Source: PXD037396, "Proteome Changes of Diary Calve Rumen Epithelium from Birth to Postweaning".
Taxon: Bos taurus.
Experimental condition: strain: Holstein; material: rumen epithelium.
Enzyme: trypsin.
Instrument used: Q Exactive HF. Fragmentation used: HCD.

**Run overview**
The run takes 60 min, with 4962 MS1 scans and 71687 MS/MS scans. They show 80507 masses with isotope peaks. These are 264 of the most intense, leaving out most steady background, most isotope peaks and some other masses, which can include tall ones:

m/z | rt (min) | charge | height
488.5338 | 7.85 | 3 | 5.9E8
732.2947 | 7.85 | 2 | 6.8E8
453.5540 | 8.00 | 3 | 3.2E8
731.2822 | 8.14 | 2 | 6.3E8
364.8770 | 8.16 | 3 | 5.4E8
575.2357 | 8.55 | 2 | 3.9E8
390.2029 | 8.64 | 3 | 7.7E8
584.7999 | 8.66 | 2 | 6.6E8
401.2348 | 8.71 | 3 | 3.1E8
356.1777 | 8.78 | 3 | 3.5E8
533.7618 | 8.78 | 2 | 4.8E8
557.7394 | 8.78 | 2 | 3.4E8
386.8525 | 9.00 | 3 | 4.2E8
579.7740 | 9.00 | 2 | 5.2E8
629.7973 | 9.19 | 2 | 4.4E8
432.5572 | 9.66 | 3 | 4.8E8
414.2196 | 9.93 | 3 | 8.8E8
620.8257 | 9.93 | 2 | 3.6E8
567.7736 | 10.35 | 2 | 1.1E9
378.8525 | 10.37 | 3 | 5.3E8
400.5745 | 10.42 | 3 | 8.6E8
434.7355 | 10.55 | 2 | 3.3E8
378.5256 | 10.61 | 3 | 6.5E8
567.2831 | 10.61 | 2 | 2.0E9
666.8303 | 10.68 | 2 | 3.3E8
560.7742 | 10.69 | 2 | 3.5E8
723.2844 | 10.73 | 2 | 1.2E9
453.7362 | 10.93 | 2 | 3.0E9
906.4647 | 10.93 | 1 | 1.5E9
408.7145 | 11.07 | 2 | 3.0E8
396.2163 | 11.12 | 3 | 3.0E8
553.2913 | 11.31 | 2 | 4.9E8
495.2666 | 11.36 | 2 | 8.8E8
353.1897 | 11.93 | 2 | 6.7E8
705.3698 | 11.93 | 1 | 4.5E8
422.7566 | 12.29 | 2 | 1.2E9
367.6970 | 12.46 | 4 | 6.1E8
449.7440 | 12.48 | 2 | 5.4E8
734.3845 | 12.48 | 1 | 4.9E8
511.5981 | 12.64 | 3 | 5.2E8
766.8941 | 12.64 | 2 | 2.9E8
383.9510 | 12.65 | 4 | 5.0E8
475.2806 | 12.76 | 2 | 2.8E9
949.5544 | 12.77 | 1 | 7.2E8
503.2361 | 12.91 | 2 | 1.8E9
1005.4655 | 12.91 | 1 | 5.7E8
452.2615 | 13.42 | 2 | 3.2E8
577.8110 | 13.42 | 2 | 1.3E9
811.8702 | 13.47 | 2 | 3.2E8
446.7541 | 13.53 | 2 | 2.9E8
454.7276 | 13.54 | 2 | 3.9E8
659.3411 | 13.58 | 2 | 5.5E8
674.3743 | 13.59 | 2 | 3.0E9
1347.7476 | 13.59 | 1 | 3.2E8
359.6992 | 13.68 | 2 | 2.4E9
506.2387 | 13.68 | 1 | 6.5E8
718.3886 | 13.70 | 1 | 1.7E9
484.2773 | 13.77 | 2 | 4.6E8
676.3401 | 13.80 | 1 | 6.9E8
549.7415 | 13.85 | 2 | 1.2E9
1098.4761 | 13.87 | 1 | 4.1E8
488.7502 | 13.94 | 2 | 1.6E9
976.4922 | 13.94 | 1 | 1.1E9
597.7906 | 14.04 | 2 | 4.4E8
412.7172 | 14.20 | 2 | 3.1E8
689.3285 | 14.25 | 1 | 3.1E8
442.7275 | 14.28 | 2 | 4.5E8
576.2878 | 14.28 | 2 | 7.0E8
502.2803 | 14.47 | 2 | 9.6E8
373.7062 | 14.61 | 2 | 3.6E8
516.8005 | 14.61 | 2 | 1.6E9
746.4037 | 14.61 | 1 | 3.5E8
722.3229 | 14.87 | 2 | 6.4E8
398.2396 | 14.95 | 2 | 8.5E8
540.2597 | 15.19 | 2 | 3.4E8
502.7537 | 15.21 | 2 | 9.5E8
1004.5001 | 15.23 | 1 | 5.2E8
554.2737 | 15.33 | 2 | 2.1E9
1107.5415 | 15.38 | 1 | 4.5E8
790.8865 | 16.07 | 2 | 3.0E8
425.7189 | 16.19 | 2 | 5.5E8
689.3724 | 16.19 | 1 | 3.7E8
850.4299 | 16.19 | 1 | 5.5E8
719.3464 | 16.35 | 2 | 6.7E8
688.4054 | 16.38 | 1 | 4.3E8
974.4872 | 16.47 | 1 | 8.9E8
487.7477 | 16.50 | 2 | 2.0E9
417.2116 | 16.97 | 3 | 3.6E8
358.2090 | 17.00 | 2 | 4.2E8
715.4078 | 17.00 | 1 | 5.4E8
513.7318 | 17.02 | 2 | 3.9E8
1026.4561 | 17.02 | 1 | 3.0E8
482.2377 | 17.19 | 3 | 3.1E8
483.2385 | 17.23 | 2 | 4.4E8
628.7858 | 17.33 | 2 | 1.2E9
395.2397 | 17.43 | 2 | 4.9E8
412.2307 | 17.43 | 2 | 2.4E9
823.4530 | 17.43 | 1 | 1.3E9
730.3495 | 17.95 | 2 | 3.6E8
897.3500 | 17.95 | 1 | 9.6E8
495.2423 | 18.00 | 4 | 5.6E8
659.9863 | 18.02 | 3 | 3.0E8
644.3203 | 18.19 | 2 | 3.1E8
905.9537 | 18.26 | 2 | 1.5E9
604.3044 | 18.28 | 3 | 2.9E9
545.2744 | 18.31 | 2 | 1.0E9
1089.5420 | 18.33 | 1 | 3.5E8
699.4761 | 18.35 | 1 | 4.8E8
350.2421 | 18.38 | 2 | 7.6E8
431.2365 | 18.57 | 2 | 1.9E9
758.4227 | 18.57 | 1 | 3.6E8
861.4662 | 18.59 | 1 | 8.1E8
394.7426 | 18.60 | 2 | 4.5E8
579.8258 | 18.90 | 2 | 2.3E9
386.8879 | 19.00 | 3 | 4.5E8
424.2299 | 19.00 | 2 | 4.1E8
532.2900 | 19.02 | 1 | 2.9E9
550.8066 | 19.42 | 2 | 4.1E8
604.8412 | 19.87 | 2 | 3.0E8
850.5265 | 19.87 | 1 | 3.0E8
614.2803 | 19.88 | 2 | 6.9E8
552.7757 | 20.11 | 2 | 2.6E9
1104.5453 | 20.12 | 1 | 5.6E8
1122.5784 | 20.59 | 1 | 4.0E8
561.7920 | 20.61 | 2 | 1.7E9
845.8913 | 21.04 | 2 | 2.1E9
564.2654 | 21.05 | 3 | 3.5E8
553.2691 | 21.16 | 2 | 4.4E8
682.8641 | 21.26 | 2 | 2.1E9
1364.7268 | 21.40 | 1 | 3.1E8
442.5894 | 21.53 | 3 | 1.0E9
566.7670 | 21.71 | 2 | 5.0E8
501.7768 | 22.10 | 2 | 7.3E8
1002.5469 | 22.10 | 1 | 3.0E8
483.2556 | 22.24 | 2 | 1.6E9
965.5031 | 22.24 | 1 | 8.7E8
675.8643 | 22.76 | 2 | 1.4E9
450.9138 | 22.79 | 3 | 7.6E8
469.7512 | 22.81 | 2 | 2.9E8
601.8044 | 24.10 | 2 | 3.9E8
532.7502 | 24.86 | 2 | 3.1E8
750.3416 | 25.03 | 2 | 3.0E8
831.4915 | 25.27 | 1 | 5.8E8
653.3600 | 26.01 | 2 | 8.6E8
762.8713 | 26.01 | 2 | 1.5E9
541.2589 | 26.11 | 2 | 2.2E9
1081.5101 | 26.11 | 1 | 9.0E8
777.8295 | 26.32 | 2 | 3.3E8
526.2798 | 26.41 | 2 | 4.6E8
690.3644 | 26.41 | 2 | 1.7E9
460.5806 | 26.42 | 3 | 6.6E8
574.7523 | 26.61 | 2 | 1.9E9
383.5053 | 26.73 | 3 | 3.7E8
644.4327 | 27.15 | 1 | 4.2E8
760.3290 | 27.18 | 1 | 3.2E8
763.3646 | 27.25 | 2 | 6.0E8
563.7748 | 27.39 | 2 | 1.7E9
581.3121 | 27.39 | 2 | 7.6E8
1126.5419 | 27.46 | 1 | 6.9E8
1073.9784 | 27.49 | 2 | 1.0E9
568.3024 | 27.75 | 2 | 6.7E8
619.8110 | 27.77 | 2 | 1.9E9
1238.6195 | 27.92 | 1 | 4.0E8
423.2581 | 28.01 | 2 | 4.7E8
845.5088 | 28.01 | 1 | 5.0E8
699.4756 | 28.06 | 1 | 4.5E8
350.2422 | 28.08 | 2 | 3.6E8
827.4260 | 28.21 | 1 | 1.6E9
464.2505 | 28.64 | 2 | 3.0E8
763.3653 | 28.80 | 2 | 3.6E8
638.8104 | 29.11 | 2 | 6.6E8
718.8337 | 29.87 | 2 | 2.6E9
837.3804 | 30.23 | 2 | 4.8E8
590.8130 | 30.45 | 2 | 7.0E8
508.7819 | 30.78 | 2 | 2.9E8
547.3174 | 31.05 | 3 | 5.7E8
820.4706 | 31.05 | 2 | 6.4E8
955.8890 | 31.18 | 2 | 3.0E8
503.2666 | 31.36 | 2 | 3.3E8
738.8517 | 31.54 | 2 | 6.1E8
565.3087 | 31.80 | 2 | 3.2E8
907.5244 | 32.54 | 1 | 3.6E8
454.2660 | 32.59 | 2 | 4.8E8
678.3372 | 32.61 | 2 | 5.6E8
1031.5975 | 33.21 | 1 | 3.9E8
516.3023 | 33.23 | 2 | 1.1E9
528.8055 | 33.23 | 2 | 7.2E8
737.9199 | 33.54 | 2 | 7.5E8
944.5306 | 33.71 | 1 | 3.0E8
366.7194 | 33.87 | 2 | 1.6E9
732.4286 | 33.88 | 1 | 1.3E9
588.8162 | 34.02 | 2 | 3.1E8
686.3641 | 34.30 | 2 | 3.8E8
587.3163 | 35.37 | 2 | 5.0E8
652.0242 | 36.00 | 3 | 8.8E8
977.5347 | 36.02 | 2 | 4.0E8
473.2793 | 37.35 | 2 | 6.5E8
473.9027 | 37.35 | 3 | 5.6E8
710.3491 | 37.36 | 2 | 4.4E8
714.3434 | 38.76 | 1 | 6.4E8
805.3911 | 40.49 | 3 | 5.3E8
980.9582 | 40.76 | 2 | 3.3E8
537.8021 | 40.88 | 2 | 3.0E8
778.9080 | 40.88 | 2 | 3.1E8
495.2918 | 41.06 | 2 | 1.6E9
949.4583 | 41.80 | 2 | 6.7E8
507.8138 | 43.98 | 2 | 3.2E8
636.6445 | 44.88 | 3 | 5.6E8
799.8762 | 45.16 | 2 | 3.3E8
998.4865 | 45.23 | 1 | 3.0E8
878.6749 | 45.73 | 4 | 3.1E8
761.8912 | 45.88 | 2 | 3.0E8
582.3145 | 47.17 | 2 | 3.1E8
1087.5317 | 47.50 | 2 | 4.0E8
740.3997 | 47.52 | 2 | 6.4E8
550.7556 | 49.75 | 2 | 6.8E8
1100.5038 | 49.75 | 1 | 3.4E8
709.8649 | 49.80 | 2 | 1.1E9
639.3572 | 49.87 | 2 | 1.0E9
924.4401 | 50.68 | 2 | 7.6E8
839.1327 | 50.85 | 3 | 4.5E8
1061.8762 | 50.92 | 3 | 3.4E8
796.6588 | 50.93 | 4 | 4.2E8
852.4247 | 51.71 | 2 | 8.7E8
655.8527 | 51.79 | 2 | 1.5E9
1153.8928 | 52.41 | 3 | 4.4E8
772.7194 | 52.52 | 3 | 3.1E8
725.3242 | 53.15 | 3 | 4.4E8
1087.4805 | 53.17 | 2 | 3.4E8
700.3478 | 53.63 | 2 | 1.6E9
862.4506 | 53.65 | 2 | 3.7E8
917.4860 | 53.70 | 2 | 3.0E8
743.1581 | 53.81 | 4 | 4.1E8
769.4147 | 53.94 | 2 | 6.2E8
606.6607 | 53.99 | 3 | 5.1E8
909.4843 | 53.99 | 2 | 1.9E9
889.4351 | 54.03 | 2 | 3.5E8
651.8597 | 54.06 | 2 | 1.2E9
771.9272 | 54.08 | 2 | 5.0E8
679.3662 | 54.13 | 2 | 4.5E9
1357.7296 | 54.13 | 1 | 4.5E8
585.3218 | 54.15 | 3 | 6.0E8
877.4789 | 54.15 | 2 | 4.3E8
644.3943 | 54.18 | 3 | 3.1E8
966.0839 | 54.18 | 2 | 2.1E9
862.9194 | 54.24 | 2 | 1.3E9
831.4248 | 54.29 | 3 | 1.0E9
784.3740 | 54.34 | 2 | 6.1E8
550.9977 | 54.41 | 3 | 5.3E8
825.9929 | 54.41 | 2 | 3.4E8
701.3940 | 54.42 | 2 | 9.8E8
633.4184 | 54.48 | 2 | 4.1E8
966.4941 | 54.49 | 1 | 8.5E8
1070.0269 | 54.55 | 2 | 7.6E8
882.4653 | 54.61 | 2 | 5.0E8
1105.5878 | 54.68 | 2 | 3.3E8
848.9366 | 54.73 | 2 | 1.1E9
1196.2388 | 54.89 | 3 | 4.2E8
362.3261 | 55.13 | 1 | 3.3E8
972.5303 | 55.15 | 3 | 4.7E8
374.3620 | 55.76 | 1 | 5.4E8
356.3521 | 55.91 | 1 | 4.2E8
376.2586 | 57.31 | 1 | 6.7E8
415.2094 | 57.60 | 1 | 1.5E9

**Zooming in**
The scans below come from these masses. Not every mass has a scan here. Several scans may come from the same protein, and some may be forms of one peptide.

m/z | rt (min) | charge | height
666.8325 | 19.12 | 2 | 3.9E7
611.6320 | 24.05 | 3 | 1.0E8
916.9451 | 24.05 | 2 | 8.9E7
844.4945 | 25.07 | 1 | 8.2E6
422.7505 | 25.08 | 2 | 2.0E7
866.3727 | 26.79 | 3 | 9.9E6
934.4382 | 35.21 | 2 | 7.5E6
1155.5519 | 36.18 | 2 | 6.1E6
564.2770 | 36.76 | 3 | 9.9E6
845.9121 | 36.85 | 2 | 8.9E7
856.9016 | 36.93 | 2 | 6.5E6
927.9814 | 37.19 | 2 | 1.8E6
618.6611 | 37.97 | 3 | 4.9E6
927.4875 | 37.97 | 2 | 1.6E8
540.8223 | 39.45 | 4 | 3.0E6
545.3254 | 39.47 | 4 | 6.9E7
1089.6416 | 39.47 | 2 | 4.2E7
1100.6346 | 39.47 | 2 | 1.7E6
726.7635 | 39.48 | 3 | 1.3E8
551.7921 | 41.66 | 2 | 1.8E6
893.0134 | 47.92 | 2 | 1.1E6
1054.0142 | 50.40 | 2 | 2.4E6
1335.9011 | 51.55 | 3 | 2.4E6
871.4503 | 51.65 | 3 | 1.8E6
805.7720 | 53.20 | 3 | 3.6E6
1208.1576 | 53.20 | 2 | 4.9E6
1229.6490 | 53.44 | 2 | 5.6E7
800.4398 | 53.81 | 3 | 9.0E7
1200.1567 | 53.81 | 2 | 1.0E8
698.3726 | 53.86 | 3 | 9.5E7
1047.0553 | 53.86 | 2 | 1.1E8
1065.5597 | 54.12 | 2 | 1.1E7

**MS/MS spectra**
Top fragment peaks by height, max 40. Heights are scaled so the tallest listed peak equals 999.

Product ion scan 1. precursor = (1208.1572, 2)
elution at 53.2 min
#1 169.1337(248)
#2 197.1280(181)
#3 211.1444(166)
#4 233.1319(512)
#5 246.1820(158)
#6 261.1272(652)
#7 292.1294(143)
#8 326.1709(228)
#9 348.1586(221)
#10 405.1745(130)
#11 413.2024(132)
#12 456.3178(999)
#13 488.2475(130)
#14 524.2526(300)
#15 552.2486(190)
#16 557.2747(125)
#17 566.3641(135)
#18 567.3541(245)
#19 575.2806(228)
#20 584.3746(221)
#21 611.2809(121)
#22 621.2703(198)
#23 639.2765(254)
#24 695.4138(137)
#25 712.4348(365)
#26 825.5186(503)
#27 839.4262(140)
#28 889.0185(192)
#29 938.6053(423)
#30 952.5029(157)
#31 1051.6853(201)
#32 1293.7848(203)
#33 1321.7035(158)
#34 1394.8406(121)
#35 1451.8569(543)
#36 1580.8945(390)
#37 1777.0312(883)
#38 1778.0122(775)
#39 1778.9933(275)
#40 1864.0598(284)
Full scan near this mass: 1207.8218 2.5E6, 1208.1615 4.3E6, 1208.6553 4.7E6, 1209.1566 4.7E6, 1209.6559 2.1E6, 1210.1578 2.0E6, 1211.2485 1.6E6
Plausible peptides:
  M(ox)LSGFSPVEGTNQLLLQQPLVK, probability 99%
Source protein: Alpha-2-macroglobulin like 1 (A2ML1, F1MB32)
Assignments: 197.1280 = b2-CH4SO+, 211.1444 = PL internal, 233.1319 = a2+, 246.1820 = y2+, 261.1272 = b2+, 292.1294 = SGF internal, 326.1709 = PVE internal, 348.1586 = b3+, 405.1745 = b4+, 413.2024 = SPVE internal, 456.3178 = y4+, 488.2475 = b5-CH4SO+, 524.2526 = a5+, 552.2486 = b5+, 567.3541 = y5-NH3+, 575.2806 = b6-CH4SO+, 584.3746 = y5+, 611.2809 = a6+, 621.2703 = b6-H2O+, 639.2765 = b6+, 695.4138 = y6-NH3+, 712.4348 = y6+, 825.5186 = y7+, 889.0185 = y16++, 938.6053 = y8+, 1051.6853 = y9+, 1293.7848 = y11+, 1394.8406 = y12+, 1451.8569 = y13+, 1580.8945 = y14+, 1777.0312 = y16+, 1864.0598 = y17+

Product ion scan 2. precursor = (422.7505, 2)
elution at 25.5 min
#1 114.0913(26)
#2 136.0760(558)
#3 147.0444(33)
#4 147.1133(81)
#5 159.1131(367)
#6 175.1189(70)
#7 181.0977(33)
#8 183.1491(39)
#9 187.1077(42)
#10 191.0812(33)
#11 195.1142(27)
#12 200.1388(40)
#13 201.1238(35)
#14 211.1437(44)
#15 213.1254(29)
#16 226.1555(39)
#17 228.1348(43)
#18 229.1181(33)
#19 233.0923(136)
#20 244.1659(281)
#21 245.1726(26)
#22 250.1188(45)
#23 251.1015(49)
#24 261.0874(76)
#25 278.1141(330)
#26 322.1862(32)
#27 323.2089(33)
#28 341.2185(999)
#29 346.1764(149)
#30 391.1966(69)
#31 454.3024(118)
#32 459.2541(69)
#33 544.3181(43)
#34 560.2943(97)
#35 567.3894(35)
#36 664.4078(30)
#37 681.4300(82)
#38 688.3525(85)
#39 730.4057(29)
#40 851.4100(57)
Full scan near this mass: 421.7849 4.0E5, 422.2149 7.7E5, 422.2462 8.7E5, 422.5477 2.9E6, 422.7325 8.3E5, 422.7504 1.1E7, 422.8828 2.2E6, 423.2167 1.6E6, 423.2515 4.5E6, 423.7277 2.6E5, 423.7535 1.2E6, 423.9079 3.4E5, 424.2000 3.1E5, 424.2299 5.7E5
Plausible peptides:
  YNILPPK, probability 99%
Source protein: Alpha-2-macroglobulin like 1 (A2ML1, F1MB32)
Assignments: 136.0760 = imm. Y, 147.1133 = y1+, 183.1491 = LP-CO internal, 195.1142 = PP internal, 200.1388 = NI-CO internal, 211.1437 = LP internal, 226.1555 = y2-H2O+, 228.1348 = NI internal, 244.1659 = y2+, 250.1188 = a2+, 261.0874 = b2-NH3+, 278.1141 = b2+, 323.2089 = y3-H2O+, 341.2185 = y3+, 391.1966 = b3+, 454.3024 = y4+, 567.3894 = y5+, 664.4078 = y6-NH3+, 681.4300 = y6+

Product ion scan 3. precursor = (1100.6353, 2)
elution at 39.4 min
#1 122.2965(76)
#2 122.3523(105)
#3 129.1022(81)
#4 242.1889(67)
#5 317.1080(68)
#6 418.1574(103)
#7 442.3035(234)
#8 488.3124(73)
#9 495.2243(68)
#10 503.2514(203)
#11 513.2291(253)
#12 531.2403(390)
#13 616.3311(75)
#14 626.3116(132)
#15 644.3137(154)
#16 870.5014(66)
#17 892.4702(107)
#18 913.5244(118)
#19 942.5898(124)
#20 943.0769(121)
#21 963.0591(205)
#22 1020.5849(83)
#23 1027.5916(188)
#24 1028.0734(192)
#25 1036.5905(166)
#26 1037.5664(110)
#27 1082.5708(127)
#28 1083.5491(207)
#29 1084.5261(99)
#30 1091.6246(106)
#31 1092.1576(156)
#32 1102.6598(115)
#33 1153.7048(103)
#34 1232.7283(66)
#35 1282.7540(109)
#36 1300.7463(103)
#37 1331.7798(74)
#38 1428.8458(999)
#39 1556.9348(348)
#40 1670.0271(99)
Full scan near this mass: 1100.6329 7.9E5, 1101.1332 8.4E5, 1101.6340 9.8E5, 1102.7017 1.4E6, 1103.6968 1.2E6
Plausible peptides:
  GGSDTLIKPVLVKPEGVLVEK with a sodium ion in place of a proton (+21.982 Da) (unlocalised), probability 90%
Source protein: Alpha-2-macroglobulin like 1 (A2ML1, F1MB32)
Assignments: 129.1022 = y1-H2O+, 242.1889 = IK internal, 317.1080 = b4+, 418.1574 = b5+, 488.3124 = y4+, 513.2291 = b6-H2O+, 531.2403 = b6+, 616.3311 = a7+, 626.3116 = b7-H2O+, 644.3137 = b7+, 892.4702 = y8+, 913.5244 = b18++, 942.5898 = y17++, 963.0591 = b19++, 1020.5849 = y9+, 1027.5916 = b20++, 1091.6246 = precursor-H2O++, 1232.7283 = y11+, 1331.7798 = y12+, 1428.8458 = y13+, 1556.9348 = y14+, 1670.0271 = y15+

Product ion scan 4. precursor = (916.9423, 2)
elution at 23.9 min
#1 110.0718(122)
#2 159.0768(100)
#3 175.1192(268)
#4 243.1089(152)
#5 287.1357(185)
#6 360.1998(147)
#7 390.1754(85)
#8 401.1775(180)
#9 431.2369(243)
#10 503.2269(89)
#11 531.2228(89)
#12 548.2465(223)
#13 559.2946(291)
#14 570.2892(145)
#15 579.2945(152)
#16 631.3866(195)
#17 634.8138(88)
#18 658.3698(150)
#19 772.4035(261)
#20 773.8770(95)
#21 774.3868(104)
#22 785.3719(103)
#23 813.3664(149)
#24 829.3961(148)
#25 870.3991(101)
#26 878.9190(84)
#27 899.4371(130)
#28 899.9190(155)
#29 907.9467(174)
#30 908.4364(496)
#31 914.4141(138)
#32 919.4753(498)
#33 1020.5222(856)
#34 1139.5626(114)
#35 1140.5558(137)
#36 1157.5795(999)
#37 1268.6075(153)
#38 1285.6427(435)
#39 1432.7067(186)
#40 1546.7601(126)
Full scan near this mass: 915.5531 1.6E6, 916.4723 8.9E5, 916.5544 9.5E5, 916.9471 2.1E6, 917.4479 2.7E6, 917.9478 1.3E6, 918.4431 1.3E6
Plausible peptides:
  SAQNFQHTFNVQAANR, probability 99%
Source protein: Alpha-2-macroglobulin like 1 (A2ML1, F1MB32)
Assignments: 110.0718 = imm. H, 159.0768 = b2+, 175.1192 = y1+, 243.1089 = QN internal, 287.1357 = b3+, 360.1998 = y3+, 390.1754 = QNF internal, 401.1775 = b4+, 431.2369 = y4+, 531.2228 = b5-NH3+, 548.2465 = b5+, 559.2946 = y5+, 570.2892 = y10-H2O++, 579.2945 = y10++, 634.8138 = y11-NH3++, 658.3698 = y6+, 772.4035 = y7+, 773.8770 = y13++, 785.3719 = a7+, 813.3664 = b7+, 829.3961 = y14-NH3++, 907.9467 = precursor-H2O++, 908.4364 = precursor-NH3++, 914.4141 = b8+, 919.4753 = y8+, 1020.5222 = y9+, 1139.5626 = y10-H2O+, 1140.5558 = y10-NH3+, 1157.5795 = y10+, 1268.6075 = y11-NH3+, 1285.6427 = y11+, 1432.7067 = y12+, 1546.7601 = y13+

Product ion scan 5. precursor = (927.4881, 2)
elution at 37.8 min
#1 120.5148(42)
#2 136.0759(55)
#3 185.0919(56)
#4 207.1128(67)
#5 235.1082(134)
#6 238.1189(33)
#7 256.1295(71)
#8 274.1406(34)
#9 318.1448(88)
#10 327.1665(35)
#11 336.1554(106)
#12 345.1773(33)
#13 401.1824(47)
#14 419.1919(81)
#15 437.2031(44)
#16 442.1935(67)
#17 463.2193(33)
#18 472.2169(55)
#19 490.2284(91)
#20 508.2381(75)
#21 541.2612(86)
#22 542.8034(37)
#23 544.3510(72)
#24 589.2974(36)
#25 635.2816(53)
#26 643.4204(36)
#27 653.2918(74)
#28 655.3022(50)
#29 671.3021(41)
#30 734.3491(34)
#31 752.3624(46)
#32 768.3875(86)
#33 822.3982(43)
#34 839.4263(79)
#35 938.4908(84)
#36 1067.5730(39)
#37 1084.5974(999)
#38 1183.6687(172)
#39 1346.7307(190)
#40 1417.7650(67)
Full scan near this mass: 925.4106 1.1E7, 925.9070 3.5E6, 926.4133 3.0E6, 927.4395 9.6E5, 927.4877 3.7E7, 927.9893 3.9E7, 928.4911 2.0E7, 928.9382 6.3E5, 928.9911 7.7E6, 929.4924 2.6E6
Plausible peptides:
  YATTAYVPSEQVNLAVK, probability 99%
Source protein: Alpha-2-macroglobulin like 1 (A2ML1, F1MB32)
Assignments: 136.0759 = imm. Y, 185.0919 = PS internal, 207.1128 = a2+, 235.1082 = b2+, 256.1295 = ATT-H2O internal, 274.1406 = ATT internal, 318.1448 = b3-H2O+, 336.1554 = b3+, 345.1773 = ATTA internal, 419.1919 = b4-H2O+, 437.2031 = b4+, 442.1935 = PSEQ internal, 490.2284 = b5-H2O+, 508.2381 = b5+, 541.2612 = PSEQV internal, 542.8034 = y10++, 544.3510 = y5+, 643.4204 = y6+, 653.2918 = b6-H2O+, 655.3022 = PSEQVN internal, 671.3021 = b6+, 752.3624 = b7-H2O+, 1067.5730 = y10-NH3+, 1084.5974 = y10+, 1183.6687 = y11+, 1346.7307 = y12+, 1417.7650 = y13+

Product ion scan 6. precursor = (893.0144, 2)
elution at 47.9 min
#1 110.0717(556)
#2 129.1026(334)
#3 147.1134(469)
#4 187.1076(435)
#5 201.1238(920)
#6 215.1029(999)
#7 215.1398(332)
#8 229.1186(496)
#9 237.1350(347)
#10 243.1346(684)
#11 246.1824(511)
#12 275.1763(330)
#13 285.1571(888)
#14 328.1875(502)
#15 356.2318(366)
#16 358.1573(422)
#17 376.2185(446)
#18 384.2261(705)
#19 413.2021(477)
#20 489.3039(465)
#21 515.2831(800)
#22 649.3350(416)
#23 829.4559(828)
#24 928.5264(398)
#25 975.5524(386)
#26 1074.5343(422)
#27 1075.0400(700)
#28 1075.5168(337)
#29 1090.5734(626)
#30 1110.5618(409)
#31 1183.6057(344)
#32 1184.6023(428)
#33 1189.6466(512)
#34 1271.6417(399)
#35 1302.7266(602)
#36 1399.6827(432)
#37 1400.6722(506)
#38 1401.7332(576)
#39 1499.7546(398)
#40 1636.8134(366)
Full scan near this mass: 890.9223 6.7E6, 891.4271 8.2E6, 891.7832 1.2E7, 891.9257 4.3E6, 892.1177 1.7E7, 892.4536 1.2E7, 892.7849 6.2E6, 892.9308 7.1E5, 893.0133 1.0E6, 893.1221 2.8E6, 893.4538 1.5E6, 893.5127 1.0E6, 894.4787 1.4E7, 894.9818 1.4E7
Plausible peptides:
  GLNVVLVDGTTGAVLTQK, probability 99%
Source protein: FAM3 metabolism regulating signaling molecule D (FAM3D, A0AAA9T3Q8)
Assignments: 129.1026 = y1-H2O+, 147.1134 = y1+, 275.1763 = y2+, 285.1571 = b3+, 328.1875 = LVD internal, 356.2318 = a4+, 376.2185 = y3+, 384.2261 = b4+, 489.3039 = y4+, 975.5524 = y10+, 1090.5734 = y11+, 1189.6466 = y12+, 1302.7266 = y13+

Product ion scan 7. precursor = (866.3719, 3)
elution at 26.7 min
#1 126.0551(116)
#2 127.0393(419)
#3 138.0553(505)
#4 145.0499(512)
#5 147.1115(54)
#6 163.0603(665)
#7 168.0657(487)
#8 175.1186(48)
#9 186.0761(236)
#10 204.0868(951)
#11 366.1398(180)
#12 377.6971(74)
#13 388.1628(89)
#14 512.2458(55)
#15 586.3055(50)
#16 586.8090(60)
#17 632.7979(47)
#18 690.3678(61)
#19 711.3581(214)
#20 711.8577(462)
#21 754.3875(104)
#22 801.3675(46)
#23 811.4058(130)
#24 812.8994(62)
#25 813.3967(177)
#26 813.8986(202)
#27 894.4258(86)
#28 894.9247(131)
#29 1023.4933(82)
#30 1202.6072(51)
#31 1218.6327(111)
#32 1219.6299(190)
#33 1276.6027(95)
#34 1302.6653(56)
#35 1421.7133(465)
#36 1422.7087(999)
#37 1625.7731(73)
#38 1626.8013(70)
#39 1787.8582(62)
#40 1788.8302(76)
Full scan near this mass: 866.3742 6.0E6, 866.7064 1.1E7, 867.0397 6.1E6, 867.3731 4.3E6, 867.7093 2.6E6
Plausible peptides:
  SYHWN(HexNAc2Hex6)ITAVK, probability 90%
Source protein: Alpha-2-macroglobulin like 1 (A2ML1, F1MB32)
Assignments: 138.0553 = oxonium HexNAc fragment, 147.1115 = y1+, 168.0657 = oxonium HexNAc-2H2O, 186.0761 = oxonium HexNAc-H2O, 204.0868 = oxonium HexNAc, 366.1398 = oxonium HexHexNAc, 388.1628 = b3+, 711.3581 = Y1++, 801.3675 = b6+, 812.8994 = Y2++, 1218.6327 = Y0+, 1421.7133 = Y1+

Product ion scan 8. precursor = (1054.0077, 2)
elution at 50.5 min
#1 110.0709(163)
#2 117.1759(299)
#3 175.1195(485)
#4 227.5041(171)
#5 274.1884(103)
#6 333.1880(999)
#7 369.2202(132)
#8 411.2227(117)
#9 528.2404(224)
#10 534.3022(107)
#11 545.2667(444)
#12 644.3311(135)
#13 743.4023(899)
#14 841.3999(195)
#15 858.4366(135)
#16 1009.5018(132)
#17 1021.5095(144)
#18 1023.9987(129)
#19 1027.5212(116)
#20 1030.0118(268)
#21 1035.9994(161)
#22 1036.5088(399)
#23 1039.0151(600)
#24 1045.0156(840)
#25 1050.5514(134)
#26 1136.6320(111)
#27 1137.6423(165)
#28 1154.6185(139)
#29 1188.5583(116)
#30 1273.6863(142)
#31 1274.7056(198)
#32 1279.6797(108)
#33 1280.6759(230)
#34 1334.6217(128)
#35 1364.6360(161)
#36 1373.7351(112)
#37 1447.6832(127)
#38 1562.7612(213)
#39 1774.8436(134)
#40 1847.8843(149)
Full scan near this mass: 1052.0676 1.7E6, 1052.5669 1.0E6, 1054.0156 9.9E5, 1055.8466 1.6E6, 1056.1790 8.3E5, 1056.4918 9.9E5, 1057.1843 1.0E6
Plausible peptides:
  VASESISLEVPVDVVPDSAR + a calcium ion in place of two protons (+37.947 Da) (site open), probability 40%
  none of these, probability 60%
Source protein: Alpha-2-macroglobulin like 1 (A2ML1, F1MB32), if the peptide is right
Assignments: 175.1195 = y1+, 333.1880 = y3+, 411.2227 = VPVD internal, 528.2404 = y5-NH3+, 545.2667 = y5+, 644.3311 = y6+, 743.4023 = y7+, 841.3999 = y8-NH3+, 858.4366 = y8+, 1045.0156 = precursor-H2O++, 1364.6360 = b13+, 1562.7612 = b15+, 1774.8436 = b17+

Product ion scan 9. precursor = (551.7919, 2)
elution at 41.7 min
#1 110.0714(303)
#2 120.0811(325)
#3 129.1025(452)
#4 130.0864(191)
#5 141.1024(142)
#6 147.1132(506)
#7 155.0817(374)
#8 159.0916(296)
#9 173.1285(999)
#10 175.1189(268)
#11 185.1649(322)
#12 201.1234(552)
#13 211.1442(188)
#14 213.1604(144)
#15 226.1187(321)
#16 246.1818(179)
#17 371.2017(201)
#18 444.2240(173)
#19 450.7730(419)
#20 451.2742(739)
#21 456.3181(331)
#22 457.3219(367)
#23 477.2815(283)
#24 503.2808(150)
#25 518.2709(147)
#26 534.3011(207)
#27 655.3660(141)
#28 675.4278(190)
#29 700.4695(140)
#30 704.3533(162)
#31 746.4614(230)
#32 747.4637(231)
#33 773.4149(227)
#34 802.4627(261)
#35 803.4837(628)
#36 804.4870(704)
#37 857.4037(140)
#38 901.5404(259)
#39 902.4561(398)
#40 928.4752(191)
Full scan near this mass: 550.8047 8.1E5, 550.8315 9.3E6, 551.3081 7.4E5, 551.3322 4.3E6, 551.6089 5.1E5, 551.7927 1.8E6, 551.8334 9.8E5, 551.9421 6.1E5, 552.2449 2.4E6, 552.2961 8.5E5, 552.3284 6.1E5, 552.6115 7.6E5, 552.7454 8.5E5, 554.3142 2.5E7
Plausible peptides:
  SLEAFSLSVK and a sodium ion in place of a proton (+21.982 Da), position not fixed by the fragments, probability 40%
  none of these, probability 60%
Source protein: Alpha-2-macroglobulin like 1 (A2ML1, F1MB32), if the peptide is right
Assignments: 120.0811 = imm. F, 129.1025 = y1-H2O+, 130.0864 = y1-NH3+, 147.1132 = y1+, 173.1285 = a2+, 201.1234 = b2+, 246.1818 = y2+, 857.4037 = b8+, 902.4561 = y8+

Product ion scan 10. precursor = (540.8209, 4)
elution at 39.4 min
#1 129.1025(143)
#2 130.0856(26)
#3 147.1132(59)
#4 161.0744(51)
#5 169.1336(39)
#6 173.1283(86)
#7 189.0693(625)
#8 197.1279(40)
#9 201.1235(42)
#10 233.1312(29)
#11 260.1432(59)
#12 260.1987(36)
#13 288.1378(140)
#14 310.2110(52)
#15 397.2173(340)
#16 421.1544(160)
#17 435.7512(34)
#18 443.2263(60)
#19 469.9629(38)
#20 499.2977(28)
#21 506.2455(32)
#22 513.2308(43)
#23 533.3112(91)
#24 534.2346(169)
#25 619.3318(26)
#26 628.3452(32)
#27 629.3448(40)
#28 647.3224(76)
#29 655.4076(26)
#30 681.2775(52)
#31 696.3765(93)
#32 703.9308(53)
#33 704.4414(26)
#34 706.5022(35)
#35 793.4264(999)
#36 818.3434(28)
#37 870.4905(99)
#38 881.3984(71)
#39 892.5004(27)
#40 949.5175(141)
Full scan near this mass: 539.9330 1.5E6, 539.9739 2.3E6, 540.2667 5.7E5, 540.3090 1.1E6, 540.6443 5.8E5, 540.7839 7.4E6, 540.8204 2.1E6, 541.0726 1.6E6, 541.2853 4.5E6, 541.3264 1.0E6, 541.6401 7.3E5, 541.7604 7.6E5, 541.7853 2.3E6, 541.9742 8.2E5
Plausible peptides:
  GGSDT(-h2o)LIKPVLVKPEGVLVEK, probability 20%
  GGSD(-h2o)TLIKPVLVKPEGVLVEK, probability 10%
  GGS(-h2o)DTLIKPVLVKPEGVLVEK, probability 10%
  none of these, probability 60%
Source protein: Alpha-2-macroglobulin like 1 (A2ML1, F1MB32), if the peptide is right
Assignments (top candidate): 129.1025 = y1-H2O+, 130.0856 = y1-NH3+, 147.1132 = y1+, 435.7512 = y8++, 513.2308 = b6+, 655.4076 = y12++, 703.9308 = y13++, 870.4905 = y8+

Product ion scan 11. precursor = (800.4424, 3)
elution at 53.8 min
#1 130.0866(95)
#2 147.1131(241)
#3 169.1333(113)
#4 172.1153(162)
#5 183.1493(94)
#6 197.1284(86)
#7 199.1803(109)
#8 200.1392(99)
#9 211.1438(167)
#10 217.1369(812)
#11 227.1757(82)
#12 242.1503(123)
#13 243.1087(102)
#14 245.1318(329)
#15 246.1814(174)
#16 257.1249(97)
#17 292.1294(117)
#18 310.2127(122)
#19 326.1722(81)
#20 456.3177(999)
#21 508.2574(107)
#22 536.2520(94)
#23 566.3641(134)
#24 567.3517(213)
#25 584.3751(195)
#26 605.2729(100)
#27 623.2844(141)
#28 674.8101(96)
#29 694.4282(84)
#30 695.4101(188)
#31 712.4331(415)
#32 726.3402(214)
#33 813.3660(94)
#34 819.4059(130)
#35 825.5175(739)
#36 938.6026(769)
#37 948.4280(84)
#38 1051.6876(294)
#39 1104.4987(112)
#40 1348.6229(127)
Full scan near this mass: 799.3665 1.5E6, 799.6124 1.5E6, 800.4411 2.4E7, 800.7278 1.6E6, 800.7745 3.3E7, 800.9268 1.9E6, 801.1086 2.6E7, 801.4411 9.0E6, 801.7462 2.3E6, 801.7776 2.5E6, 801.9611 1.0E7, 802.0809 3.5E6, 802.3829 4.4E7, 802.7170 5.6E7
Compared with scan 1, the neutral mass is about 15.99 Da lighter. The peaks in common include that scan's y2+, y4+, y5+, y6+, y7+, y8+ and y9+. Moved by the same mass: scan 1's b2+ to 245.1318, b5+ to 536.2520, b6+ to 623.2844.
Plausible peptides:
  MLSGFSPVEGTNQLLLQQPLVK, probability 99%
Source protein: Alpha-2-macroglobulin like 1 (A2ML1, F1MB32)
Assignments: 130.0866 = y1-NH3+, 147.1131 = y1+, 169.1333 = PV-CO internal, 183.1493 = PL-CO internal, 197.1284 = PV internal, 199.1803 = LL-CO internal, 211.1438 = PL internal, 217.1369 = a2+, 227.1757 = LL internal, 242.1503 = QL internal, 243.1087 = NQ internal, 245.1318 = b2+, 246.1814 = y2+, 257.1249 = QQ internal, 292.1294 = SGF internal, 310.2127 = PLV internal, 326.1722 = PVE internal, 456.3177 = y4+, 508.2574 = a5+, 536.2520 = b5+, 567.3517 = y5-NH3+, 584.3751 = y5+, 605.2729 = b6-H2O+, 623.2844 = b6+, 695.4101 = y6-NH3+, 712.4331 = y6+, 819.4059 = b8+, 825.5175 = y7+, 938.6026 = y8+, 1051.6876 = y9+, 1348.6229 = b13+

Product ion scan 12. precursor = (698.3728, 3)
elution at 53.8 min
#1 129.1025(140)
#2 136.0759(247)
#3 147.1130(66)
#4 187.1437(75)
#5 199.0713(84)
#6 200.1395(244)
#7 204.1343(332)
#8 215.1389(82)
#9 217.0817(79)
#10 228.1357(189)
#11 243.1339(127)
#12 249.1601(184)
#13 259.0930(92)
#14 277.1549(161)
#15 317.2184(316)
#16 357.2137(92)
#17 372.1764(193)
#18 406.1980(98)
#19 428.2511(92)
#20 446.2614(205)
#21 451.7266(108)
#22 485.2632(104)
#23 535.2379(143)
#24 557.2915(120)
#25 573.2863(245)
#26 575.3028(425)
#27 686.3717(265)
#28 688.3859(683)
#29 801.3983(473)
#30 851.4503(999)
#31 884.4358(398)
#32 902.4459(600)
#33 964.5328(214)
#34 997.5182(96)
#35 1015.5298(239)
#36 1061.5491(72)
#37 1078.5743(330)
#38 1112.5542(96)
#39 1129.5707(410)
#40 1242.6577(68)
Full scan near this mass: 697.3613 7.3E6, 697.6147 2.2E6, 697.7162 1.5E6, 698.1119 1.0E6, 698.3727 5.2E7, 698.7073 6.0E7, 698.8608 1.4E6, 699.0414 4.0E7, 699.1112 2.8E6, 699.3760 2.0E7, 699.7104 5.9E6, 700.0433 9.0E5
Plausible peptides:
  KVESEIDTLNIYLEELGK, probability 99%
Source protein: Alpha-2-macroglobulin like 1 (A2ML1, F1MB32)
Assignments: 129.1025 = y1-H2O+, 136.0759 = imm. Y, 147.1130 = y1+, 187.1437 = TL-CO internal, 199.0713 = ES-H2O internal, 200.1395 = LN-CO internal, 204.1343 = y2+, 215.1389 = TL internal, 217.0817 = ES internal, 228.1357 = LN internal, 243.1339 = EI internal, 249.1601 = IY-CO internal, 259.0930 = EE internal, 277.1549 = IY internal, 317.2184 = y3+, 357.2137 = b3+, 372.1764 = LEE internal, 406.1980 = YLE internal, 428.2511 = y4-H2O+, 446.2614 = y4+, 451.7266 = b8++, 485.2632 = LEEL internal, 535.2379 = YLEE internal, 557.2915 = y5-H2O+, 573.2863 = b5+, 575.3028 = y5+, 686.3717 = b6+, 688.3859 = y6+, 801.3983 = b7+, 851.4503 = y7+, 884.4358 = b8-H2O+, 902.4459 = b8+, 964.5328 = y8+, 997.5182 = b9-H2O+, 1015.5298 = b9+, 1061.5491 = y9-NH3+, 1078.5743 = y9+, 1112.5542 = b10-NH3+, 1129.5707 = b10+, 1242.6577 = b11+

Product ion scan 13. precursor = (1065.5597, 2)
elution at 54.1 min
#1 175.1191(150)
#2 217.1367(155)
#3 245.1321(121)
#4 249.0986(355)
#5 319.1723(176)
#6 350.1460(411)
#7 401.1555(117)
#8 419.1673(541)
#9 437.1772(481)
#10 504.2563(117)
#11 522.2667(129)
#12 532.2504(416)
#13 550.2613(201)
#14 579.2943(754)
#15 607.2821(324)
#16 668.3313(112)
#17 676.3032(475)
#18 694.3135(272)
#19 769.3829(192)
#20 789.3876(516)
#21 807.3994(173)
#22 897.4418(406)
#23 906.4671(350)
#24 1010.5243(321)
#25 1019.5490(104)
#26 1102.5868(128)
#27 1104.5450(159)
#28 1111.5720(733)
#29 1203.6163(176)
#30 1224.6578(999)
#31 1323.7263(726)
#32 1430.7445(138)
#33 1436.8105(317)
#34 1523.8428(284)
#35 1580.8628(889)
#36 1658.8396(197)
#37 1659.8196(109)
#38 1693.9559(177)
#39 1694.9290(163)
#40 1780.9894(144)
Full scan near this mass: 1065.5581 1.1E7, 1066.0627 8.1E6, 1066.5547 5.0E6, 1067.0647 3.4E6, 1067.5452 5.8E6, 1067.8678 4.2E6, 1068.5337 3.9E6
Plausible peptides:
  (pyro)-QHTSLGSLVLTIQTSYVGSR, probability 99%
Source protein: Alpha-2-macroglobulin like 1 (A2ML1, F1MB32)
Assignments: 175.1191 = y1+, 249.0986 = b2+, 319.1723 = y3+, 350.1460 = b3+, 419.1673 = b4-H2O+, 437.1772 = b4+, 522.2667 = a5+, 532.2504 = b5-H2O+, 550.2613 = b5+, 607.2821 = b6+, 668.3313 = y6+, 676.3032 = b7-H2O+, 694.3135 = b7+, 769.3829 = y7+, 789.3876 = b8-H2O+, 807.3994 = b8+, 897.4418 = y8+, 906.4671 = b9+, 1010.5243 = y9+, 1019.5490 = b10+, 1102.5868 = b11-H2O+, 1111.5720 = y10+, 1224.6578 = y11+, 1323.7263 = y12+, 1436.8105 = y13+, 1523.8428 = y14+, 1580.8628 = y15+, 1693.9559 = y16+, 1780.9894 = y17+
Probably mixed in: MLLDPMGGIVMTNDGNAILR (2+, m/z 1066.04): 245.1321 = b2+, 1104.5450 = y10+, 1203.6163 = y11+, 1430.7445 = y14+, 1658.8396 = y16+

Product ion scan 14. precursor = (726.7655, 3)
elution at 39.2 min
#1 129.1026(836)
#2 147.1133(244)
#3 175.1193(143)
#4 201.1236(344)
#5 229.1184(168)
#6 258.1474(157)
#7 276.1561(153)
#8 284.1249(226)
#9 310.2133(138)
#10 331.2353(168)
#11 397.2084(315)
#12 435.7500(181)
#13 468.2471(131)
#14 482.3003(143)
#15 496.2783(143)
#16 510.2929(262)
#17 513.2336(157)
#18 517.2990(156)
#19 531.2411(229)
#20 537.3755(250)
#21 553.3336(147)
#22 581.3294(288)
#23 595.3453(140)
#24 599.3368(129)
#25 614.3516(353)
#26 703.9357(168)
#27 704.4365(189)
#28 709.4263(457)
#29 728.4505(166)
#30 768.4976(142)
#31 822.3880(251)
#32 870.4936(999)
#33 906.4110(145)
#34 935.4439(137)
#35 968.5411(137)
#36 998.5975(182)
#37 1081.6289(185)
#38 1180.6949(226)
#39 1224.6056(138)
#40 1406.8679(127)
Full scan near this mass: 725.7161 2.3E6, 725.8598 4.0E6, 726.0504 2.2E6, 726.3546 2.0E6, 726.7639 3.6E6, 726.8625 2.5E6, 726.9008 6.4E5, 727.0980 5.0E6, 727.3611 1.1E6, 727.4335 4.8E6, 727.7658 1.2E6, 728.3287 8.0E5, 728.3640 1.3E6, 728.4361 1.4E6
Compared with scan 3, the neutral mass is about 21.98 Da lighter. The peaks in common include that scan's b6+. Moved by the same mass: that scan's y8+ to 870.4936, y9+ to 998.5975, y13+ to 1406.8679.
Plausible peptides:
  GGSDTLIKPVLVKPEGVLVEK, probability 90%
Source protein: Alpha-2-macroglobulin like 1 (A2ML1, F1MB32)
Assignments: 129.1026 = y1-H2O+, 147.1133 = y1+, 258.1474 = y2-H2O+, 276.1561 = y2+, 284.1249 = PEG internal, 310.2133 = PVL internal, 435.7500 = y8++, 496.2783 = PEGVL internal, 513.2336 = b6-H2O+, 531.2411 = b6+, 537.3755 = PVLVK internal, 595.3453 = PEGVLV internal, 703.9357 = y13++, 704.4365 = y13++ isotope, 870.4936 = y8+, 968.5411 = b10+, 998.5975 = y9+, 1081.6289 = b11+, 1180.6949 = b12+, 1406.8679 = y13+

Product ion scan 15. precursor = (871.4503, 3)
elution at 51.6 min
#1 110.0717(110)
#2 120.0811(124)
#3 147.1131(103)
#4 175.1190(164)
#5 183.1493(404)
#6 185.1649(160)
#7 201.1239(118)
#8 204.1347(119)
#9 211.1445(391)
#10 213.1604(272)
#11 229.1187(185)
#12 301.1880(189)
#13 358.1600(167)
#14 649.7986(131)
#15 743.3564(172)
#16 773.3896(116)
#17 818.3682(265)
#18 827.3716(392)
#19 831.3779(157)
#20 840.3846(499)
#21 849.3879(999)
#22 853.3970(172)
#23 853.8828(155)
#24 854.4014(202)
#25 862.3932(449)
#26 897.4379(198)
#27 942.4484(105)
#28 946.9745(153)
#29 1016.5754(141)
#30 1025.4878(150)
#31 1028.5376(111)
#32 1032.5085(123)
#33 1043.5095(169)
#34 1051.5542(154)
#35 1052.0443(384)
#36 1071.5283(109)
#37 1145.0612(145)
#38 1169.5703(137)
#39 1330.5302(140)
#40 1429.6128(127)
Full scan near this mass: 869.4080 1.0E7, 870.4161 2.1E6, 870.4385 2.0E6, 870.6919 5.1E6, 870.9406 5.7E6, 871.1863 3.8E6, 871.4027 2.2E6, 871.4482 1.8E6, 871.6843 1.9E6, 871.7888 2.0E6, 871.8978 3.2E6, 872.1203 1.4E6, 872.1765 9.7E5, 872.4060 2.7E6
Plausible peptides:
  IPLFNTDVDNLEGRPPPVFASEGK, probability 90%
Source protein: Pseudouridylate synthase 7 homolog (PUS7, Q08DI8)
Assignments: 120.0811 = imm. F, 147.1131 = y1+, 183.1493 = a2+, 204.1347 = y2+, 211.1445 = b2+, 1028.5376 = y10+, 1071.5283 = y20++, 1145.0612 = y21++
Probably mixed in: KEEQEVQATLESEEVDLNAGLHGNWTLENAK (4+, m/z 871.18): 743.3564 = b6+, 942.4484 = b8+, 1032.5085 = y9+, 1169.5703 = y10+

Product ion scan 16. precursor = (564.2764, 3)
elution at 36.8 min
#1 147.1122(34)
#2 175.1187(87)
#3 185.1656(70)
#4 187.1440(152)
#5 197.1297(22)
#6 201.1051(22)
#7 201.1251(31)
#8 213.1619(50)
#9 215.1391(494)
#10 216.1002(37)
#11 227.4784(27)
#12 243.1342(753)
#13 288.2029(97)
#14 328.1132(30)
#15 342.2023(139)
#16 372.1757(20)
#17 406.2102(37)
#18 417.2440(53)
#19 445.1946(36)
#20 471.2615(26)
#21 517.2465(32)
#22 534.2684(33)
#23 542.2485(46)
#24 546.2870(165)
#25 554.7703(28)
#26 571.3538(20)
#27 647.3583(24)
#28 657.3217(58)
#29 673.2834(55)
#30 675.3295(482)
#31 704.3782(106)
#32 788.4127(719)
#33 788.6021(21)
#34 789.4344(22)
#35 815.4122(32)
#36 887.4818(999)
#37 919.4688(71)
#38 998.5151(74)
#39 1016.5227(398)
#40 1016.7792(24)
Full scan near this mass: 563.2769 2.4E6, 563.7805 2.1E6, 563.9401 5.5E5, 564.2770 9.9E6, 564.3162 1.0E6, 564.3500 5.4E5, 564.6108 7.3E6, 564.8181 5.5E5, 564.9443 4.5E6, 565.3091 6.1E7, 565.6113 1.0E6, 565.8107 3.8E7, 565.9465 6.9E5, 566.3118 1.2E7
Plausible peptides:
  TIDDPMVSQGLQC(cam)VK, probability 99%
Source protein: Alpha-2-macroglobulin like 1 (A2ML1, F1MB32)
Assignments: 147.1122 = y1+, 187.1440 = a2+, 197.1297 = b2-H2O+, 215.1391 = b2+, 328.1132 = DDP internal, 406.2102 = y3+, 445.1946 = b4+, 517.2465 = y4-NH3+, 534.2684 = y4+, 542.2485 = b5+, 647.3583 = y5+, 673.2834 = b6+, 704.3782 = y6+, 815.4122 = y7-NH3+, 919.4688 = y8+

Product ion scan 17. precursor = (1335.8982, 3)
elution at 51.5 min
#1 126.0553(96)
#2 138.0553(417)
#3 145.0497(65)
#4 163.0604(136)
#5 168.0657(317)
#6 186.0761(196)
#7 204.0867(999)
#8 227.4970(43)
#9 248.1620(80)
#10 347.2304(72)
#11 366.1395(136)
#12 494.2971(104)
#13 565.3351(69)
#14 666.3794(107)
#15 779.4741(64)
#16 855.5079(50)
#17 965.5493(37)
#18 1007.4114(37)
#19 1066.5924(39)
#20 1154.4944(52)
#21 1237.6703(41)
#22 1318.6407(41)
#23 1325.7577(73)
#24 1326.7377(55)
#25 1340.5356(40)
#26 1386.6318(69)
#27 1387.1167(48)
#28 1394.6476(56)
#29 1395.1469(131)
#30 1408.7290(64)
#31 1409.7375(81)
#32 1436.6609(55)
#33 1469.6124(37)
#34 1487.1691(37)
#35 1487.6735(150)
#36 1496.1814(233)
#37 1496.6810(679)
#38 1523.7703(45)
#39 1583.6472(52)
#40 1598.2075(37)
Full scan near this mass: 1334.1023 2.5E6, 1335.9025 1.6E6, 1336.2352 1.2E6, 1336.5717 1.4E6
Plausible peptides:
  HSN(HexNAc2Hex5)GSYSAFGEQDGNGNTWLTAFVTK with an M+1 precursor, probability 90%
Source protein: Alpha-2-macroglobulin like 1 (A2ML1, F1MB32)
Assignments: 138.0553 = oxonium HexNAc fragment, 168.0657 = oxonium HexNAc-2H2O, 186.0761 = oxonium HexNAc-H2O, 204.0867 = oxonium HexNAc, 248.1620 = y2+, 347.2304 = y3+, 366.1395 = oxonium HexHexNAc, 494.2971 = y4+, 565.3351 = y5+, 666.3794 = y6+, 779.4741 = y7+, 965.5493 = y8+, 1066.5924 = y9+, 1237.6703 = y11+, 1394.6476 = Y0++, 1395.1469 = Y0++ isotope, 1408.7290 = y13+, 1409.7375 = y13+ isotope, 1496.1814 = Y1++, 1496.6810 = Y1++ isotope, 1523.7703 = y14+

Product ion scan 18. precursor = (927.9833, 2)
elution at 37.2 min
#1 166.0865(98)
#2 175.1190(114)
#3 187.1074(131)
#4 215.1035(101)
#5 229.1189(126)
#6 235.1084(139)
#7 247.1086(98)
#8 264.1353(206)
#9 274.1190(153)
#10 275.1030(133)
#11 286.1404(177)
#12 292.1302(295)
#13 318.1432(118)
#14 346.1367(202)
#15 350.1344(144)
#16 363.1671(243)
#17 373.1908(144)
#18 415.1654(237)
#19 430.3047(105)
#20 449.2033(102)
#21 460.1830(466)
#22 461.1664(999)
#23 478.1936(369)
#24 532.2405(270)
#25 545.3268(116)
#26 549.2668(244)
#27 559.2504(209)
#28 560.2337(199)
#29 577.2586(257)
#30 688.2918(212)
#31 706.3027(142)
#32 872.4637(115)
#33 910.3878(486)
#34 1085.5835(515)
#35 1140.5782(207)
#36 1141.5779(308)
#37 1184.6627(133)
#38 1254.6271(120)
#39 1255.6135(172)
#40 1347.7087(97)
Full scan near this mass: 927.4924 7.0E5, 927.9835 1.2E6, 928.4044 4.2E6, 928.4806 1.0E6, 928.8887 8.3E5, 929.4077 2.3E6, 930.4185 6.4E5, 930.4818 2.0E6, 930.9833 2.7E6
Against scan 5, the neutral mass is about 0.99 Da heavier. Shared peaks include scan 5's b2+. Moved by the same mass: that scan's y10+ to 1085.5835, y11+ to 1184.6627, y12+ to 1347.7087.
Plausible peptides:
  YATTAYVPSEQVN(deam)LAVK, probability 90%
Source protein: Alpha-2-macroglobulin like 1 (A2ML1, F1MB32)
Assignments: 235.1084 = b2+, 318.1432 = b3-H2O+, 430.3047 = y4+, 545.3268 = y5+, 1085.5835 = y10+, 1184.6627 = y11+, 1347.7087 = y12+

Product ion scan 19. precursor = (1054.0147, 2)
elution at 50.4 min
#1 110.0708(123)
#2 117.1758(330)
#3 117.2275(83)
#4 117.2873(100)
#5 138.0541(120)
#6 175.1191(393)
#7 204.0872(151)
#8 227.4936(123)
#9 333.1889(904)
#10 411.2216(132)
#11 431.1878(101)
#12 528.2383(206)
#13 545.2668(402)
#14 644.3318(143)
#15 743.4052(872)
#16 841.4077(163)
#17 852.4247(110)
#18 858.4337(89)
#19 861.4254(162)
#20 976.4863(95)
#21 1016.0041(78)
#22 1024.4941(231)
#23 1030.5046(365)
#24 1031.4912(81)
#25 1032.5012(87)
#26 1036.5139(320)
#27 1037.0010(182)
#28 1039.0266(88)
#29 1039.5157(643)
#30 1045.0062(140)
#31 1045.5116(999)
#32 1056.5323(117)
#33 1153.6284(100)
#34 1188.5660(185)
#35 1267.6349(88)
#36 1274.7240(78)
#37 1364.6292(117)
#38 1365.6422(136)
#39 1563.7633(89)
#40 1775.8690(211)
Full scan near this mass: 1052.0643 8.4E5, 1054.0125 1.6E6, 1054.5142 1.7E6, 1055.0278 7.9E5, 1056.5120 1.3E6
Plausible peptides:
  VASESISLEVPVDVVPDSAR + a calcium ion in place of two protons (+37.947 Da) (site open), probability 40%
  none of these, probability 60%
Source protein: Alpha-2-macroglobulin like 1 (A2ML1, F1MB32), if the peptide is right
Assignments: 175.1191 = y1+, 333.1889 = y3+, 411.2216 = VPVD internal, 431.1878 = y4-NH3+, 528.2383 = y5-NH3+, 545.2668 = y5+, 644.3318 = y6+, 743.4052 = y7+, 841.4077 = y8-NH3+, 858.4337 = y8+, 1045.0062 = precursor-H2O++, 1045.5116 = precursor-NH3++, 1153.6284 = y11+, 1364.6292 = b13+, 1365.6422 = b13+ isotope

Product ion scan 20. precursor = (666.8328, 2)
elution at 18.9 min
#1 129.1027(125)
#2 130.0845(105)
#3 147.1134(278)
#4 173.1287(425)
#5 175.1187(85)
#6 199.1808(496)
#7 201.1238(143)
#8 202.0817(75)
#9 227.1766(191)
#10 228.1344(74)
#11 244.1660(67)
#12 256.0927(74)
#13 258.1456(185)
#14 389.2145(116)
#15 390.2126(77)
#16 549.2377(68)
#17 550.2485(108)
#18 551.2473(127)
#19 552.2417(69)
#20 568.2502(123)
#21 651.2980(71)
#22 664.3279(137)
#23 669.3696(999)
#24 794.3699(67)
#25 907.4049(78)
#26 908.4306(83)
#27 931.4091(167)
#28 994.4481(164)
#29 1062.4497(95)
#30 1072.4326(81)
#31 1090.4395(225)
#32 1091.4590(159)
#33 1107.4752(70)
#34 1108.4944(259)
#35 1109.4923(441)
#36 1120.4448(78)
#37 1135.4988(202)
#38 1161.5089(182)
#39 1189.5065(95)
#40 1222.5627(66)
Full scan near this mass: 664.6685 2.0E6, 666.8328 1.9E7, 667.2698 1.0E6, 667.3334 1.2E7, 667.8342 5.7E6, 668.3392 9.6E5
Plausible peptides:
  ILNSNELC(cam)GGQK, probability 90%
Source protein: Alpha-2-macroglobulin like 1 (A2ML1, F1MB32)
Assignments: 129.1027 = y1-H2O+, 130.0845 = y1-NH3+, 147.1134 = y1+, 199.1808 = a2+, 227.1766 = b2+, 258.1456 = y2-NH3+, 389.2145 = y4+, 549.2377 = y5+

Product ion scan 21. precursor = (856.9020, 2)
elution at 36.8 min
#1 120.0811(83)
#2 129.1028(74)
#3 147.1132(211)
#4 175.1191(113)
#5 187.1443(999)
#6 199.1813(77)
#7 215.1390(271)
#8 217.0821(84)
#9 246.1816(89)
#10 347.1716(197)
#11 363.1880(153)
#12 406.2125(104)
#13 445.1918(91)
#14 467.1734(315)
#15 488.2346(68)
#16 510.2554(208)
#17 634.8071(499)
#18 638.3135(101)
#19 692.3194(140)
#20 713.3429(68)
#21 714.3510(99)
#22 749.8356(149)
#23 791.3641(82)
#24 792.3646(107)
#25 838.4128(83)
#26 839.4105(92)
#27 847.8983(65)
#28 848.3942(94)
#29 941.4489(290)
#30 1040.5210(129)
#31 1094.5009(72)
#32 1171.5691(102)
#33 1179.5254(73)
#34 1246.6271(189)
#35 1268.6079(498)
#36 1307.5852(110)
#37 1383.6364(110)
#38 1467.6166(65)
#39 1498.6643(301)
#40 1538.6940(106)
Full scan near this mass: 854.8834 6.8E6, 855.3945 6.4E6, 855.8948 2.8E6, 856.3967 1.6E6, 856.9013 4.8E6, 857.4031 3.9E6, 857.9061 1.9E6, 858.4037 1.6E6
Plausible peptides: none found

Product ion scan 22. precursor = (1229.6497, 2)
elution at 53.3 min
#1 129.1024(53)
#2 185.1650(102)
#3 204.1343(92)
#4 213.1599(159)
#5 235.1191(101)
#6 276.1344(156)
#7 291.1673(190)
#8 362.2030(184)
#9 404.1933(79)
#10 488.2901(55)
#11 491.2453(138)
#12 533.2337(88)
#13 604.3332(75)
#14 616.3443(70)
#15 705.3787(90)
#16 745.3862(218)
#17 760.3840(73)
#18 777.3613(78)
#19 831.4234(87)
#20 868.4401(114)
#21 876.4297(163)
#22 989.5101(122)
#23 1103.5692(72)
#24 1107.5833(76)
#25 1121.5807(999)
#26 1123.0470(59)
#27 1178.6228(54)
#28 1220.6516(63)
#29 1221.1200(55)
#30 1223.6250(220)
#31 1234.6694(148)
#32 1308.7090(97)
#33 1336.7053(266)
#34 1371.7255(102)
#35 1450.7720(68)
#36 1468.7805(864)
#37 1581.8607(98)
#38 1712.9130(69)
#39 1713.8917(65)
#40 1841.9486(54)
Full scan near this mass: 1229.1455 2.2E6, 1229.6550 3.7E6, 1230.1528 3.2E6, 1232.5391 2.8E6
Plausible peptides:
  LVFQQEMLPHIPGVYTLEASGK with an M+1 precursor, probability 99%
Source protein: Alpha-2-macroglobulin like 1 (A2ML1, F1MB32)
Assignments: 129.1024 = y1-H2O+, 185.1650 = a2+, 204.1343 = y2+, 213.1599 = b2+, 235.1191 = PH internal, 276.1344 = FQ internal, 291.1673 = y3+, 362.2030 = y4+, 404.1933 = FQQ internal, 488.2901 = b4+, 491.2453 = y5+, 533.2337 = FQQE internal, 604.3332 = y6+, 616.3443 = b5+, 705.3787 = y7+, 745.3862 = b6+, 868.4401 = y8+, 876.4297 = b7+, 989.5101 = b8+, 1103.5692 = y11-H2O+, 1121.5807 = y11+, 1223.6250 = b10+, 1234.6694 = y12+, 1308.7090 = a11+, 1336.7053 = b11+, 1371.7255 = y13+, 1450.7720 = y14-H2O+, 1468.7805 = y14+, 1581.8607 = y15+, 1712.9130 = y16+, 1841.9486 = y17+

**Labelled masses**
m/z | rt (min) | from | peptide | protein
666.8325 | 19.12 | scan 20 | ILNSNELC(cam)GGQK | A2ML1
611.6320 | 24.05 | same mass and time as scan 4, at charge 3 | SAQNFQHTFNVQAANR | A2ML1
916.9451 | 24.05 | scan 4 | SAQNFQHTFNVQAANR | A2ML1
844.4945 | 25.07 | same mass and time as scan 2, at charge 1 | YNILPPK | A2ML1
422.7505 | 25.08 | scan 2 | YNILPPK | A2ML1
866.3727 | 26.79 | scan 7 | SYHWN(HexNAc2Hex6)ITAVK | A2ML1
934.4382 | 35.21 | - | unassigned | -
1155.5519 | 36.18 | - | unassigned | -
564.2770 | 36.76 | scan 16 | TIDDPMVSQGLQC(cam)VK | A2ML1
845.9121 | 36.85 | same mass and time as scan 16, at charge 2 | TIDDPMVSQGLQC(cam)VK | A2ML1
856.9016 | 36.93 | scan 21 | unassigned | -
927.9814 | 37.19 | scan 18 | YATTAYVPSEQVN(deam)LAVK | A2ML1
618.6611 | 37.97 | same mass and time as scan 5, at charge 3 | YATTAYVPSEQVNLAVK | A2ML1
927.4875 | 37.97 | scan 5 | YATTAYVPSEQVNLAVK | A2ML1
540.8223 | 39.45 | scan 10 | GGSDT(-h2o)LIKPVLVKPEGVLVEK (only a guess) | A2ML1, if the peptide is right
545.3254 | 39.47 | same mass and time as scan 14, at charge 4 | GGSDTLIKPVLVKPEGVLVEK | A2ML1
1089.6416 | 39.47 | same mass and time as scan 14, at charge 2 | GGSDTLIKPVLVKPEGVLVEK | A2ML1
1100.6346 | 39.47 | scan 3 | GGSDTLIKPVLVKPEGVLVEK, carrying a sodium ion in place of a proton (+21.982 Da) at an undetermined site | A2ML1
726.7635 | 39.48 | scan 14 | GGSDTLIKPVLVKPEGVLVEK | A2ML1
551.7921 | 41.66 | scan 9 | SLEAFSLSVK plus a sodium ion in place of a proton (+21.982 Da), site not determined (only a guess) | A2ML1, if the peptide is right
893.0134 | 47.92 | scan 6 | GLNVVLVDGTTGAVLTQK | FAM3D
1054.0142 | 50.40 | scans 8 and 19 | VASESISLEVPVDVVPDSAR with a calcium ion in place of two protons (+37.947 Da) (unlocalised) (only a guess) | A2ML1, if the peptide is right
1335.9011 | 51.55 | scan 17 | HSN(HexNAc2Hex5)GSYSAFGEQDGNGNTWLTAFVTK with an M+1 precursor | A2ML1
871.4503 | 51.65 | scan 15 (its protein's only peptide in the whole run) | IPLFNTDVDNLEGRPPPVFASEGK | PUS7 (rests on one peptide)
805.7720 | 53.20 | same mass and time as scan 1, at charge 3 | M(ox)LSGFSPVEGTNQLLLQQPLVK | A2ML1
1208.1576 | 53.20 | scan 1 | M(ox)LSGFSPVEGTNQLLLQQPLVK | A2ML1
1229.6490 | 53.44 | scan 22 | LVFQQEMLPHIPGVYTLEASGK with an M+1 precursor | A2ML1
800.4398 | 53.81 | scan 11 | MLSGFSPVEGTNQLLLQQPLVK | A2ML1
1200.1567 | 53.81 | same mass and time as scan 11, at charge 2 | MLSGFSPVEGTNQLLLQQPLVK | A2ML1
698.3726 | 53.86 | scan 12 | KVESEIDTLNIYLEELGK | A2ML1
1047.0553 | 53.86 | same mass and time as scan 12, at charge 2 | KVESEIDTLNIYLEELGK | A2ML1
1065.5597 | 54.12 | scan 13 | (pyro)-QHTSLGSLVLTIQTSYVGSR | A2ML1

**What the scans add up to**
- Scans 1, 2, 3, 4, 5, 7, 11, 12, 13, 14, 16, 17, 18, 20 and 22: 12 peptides of Alpha-2-macroglobulin like 1 (A2ML1, F1MB32). These scans cover residues 857-866, 878-889, 896-916, 1022-1047, 1115-1129, 1255-1309, 1320-1326, 1344-1363 and 1375-1414 of its 1458 residues. Scans 8, 9, 10 and 19 may belong here too.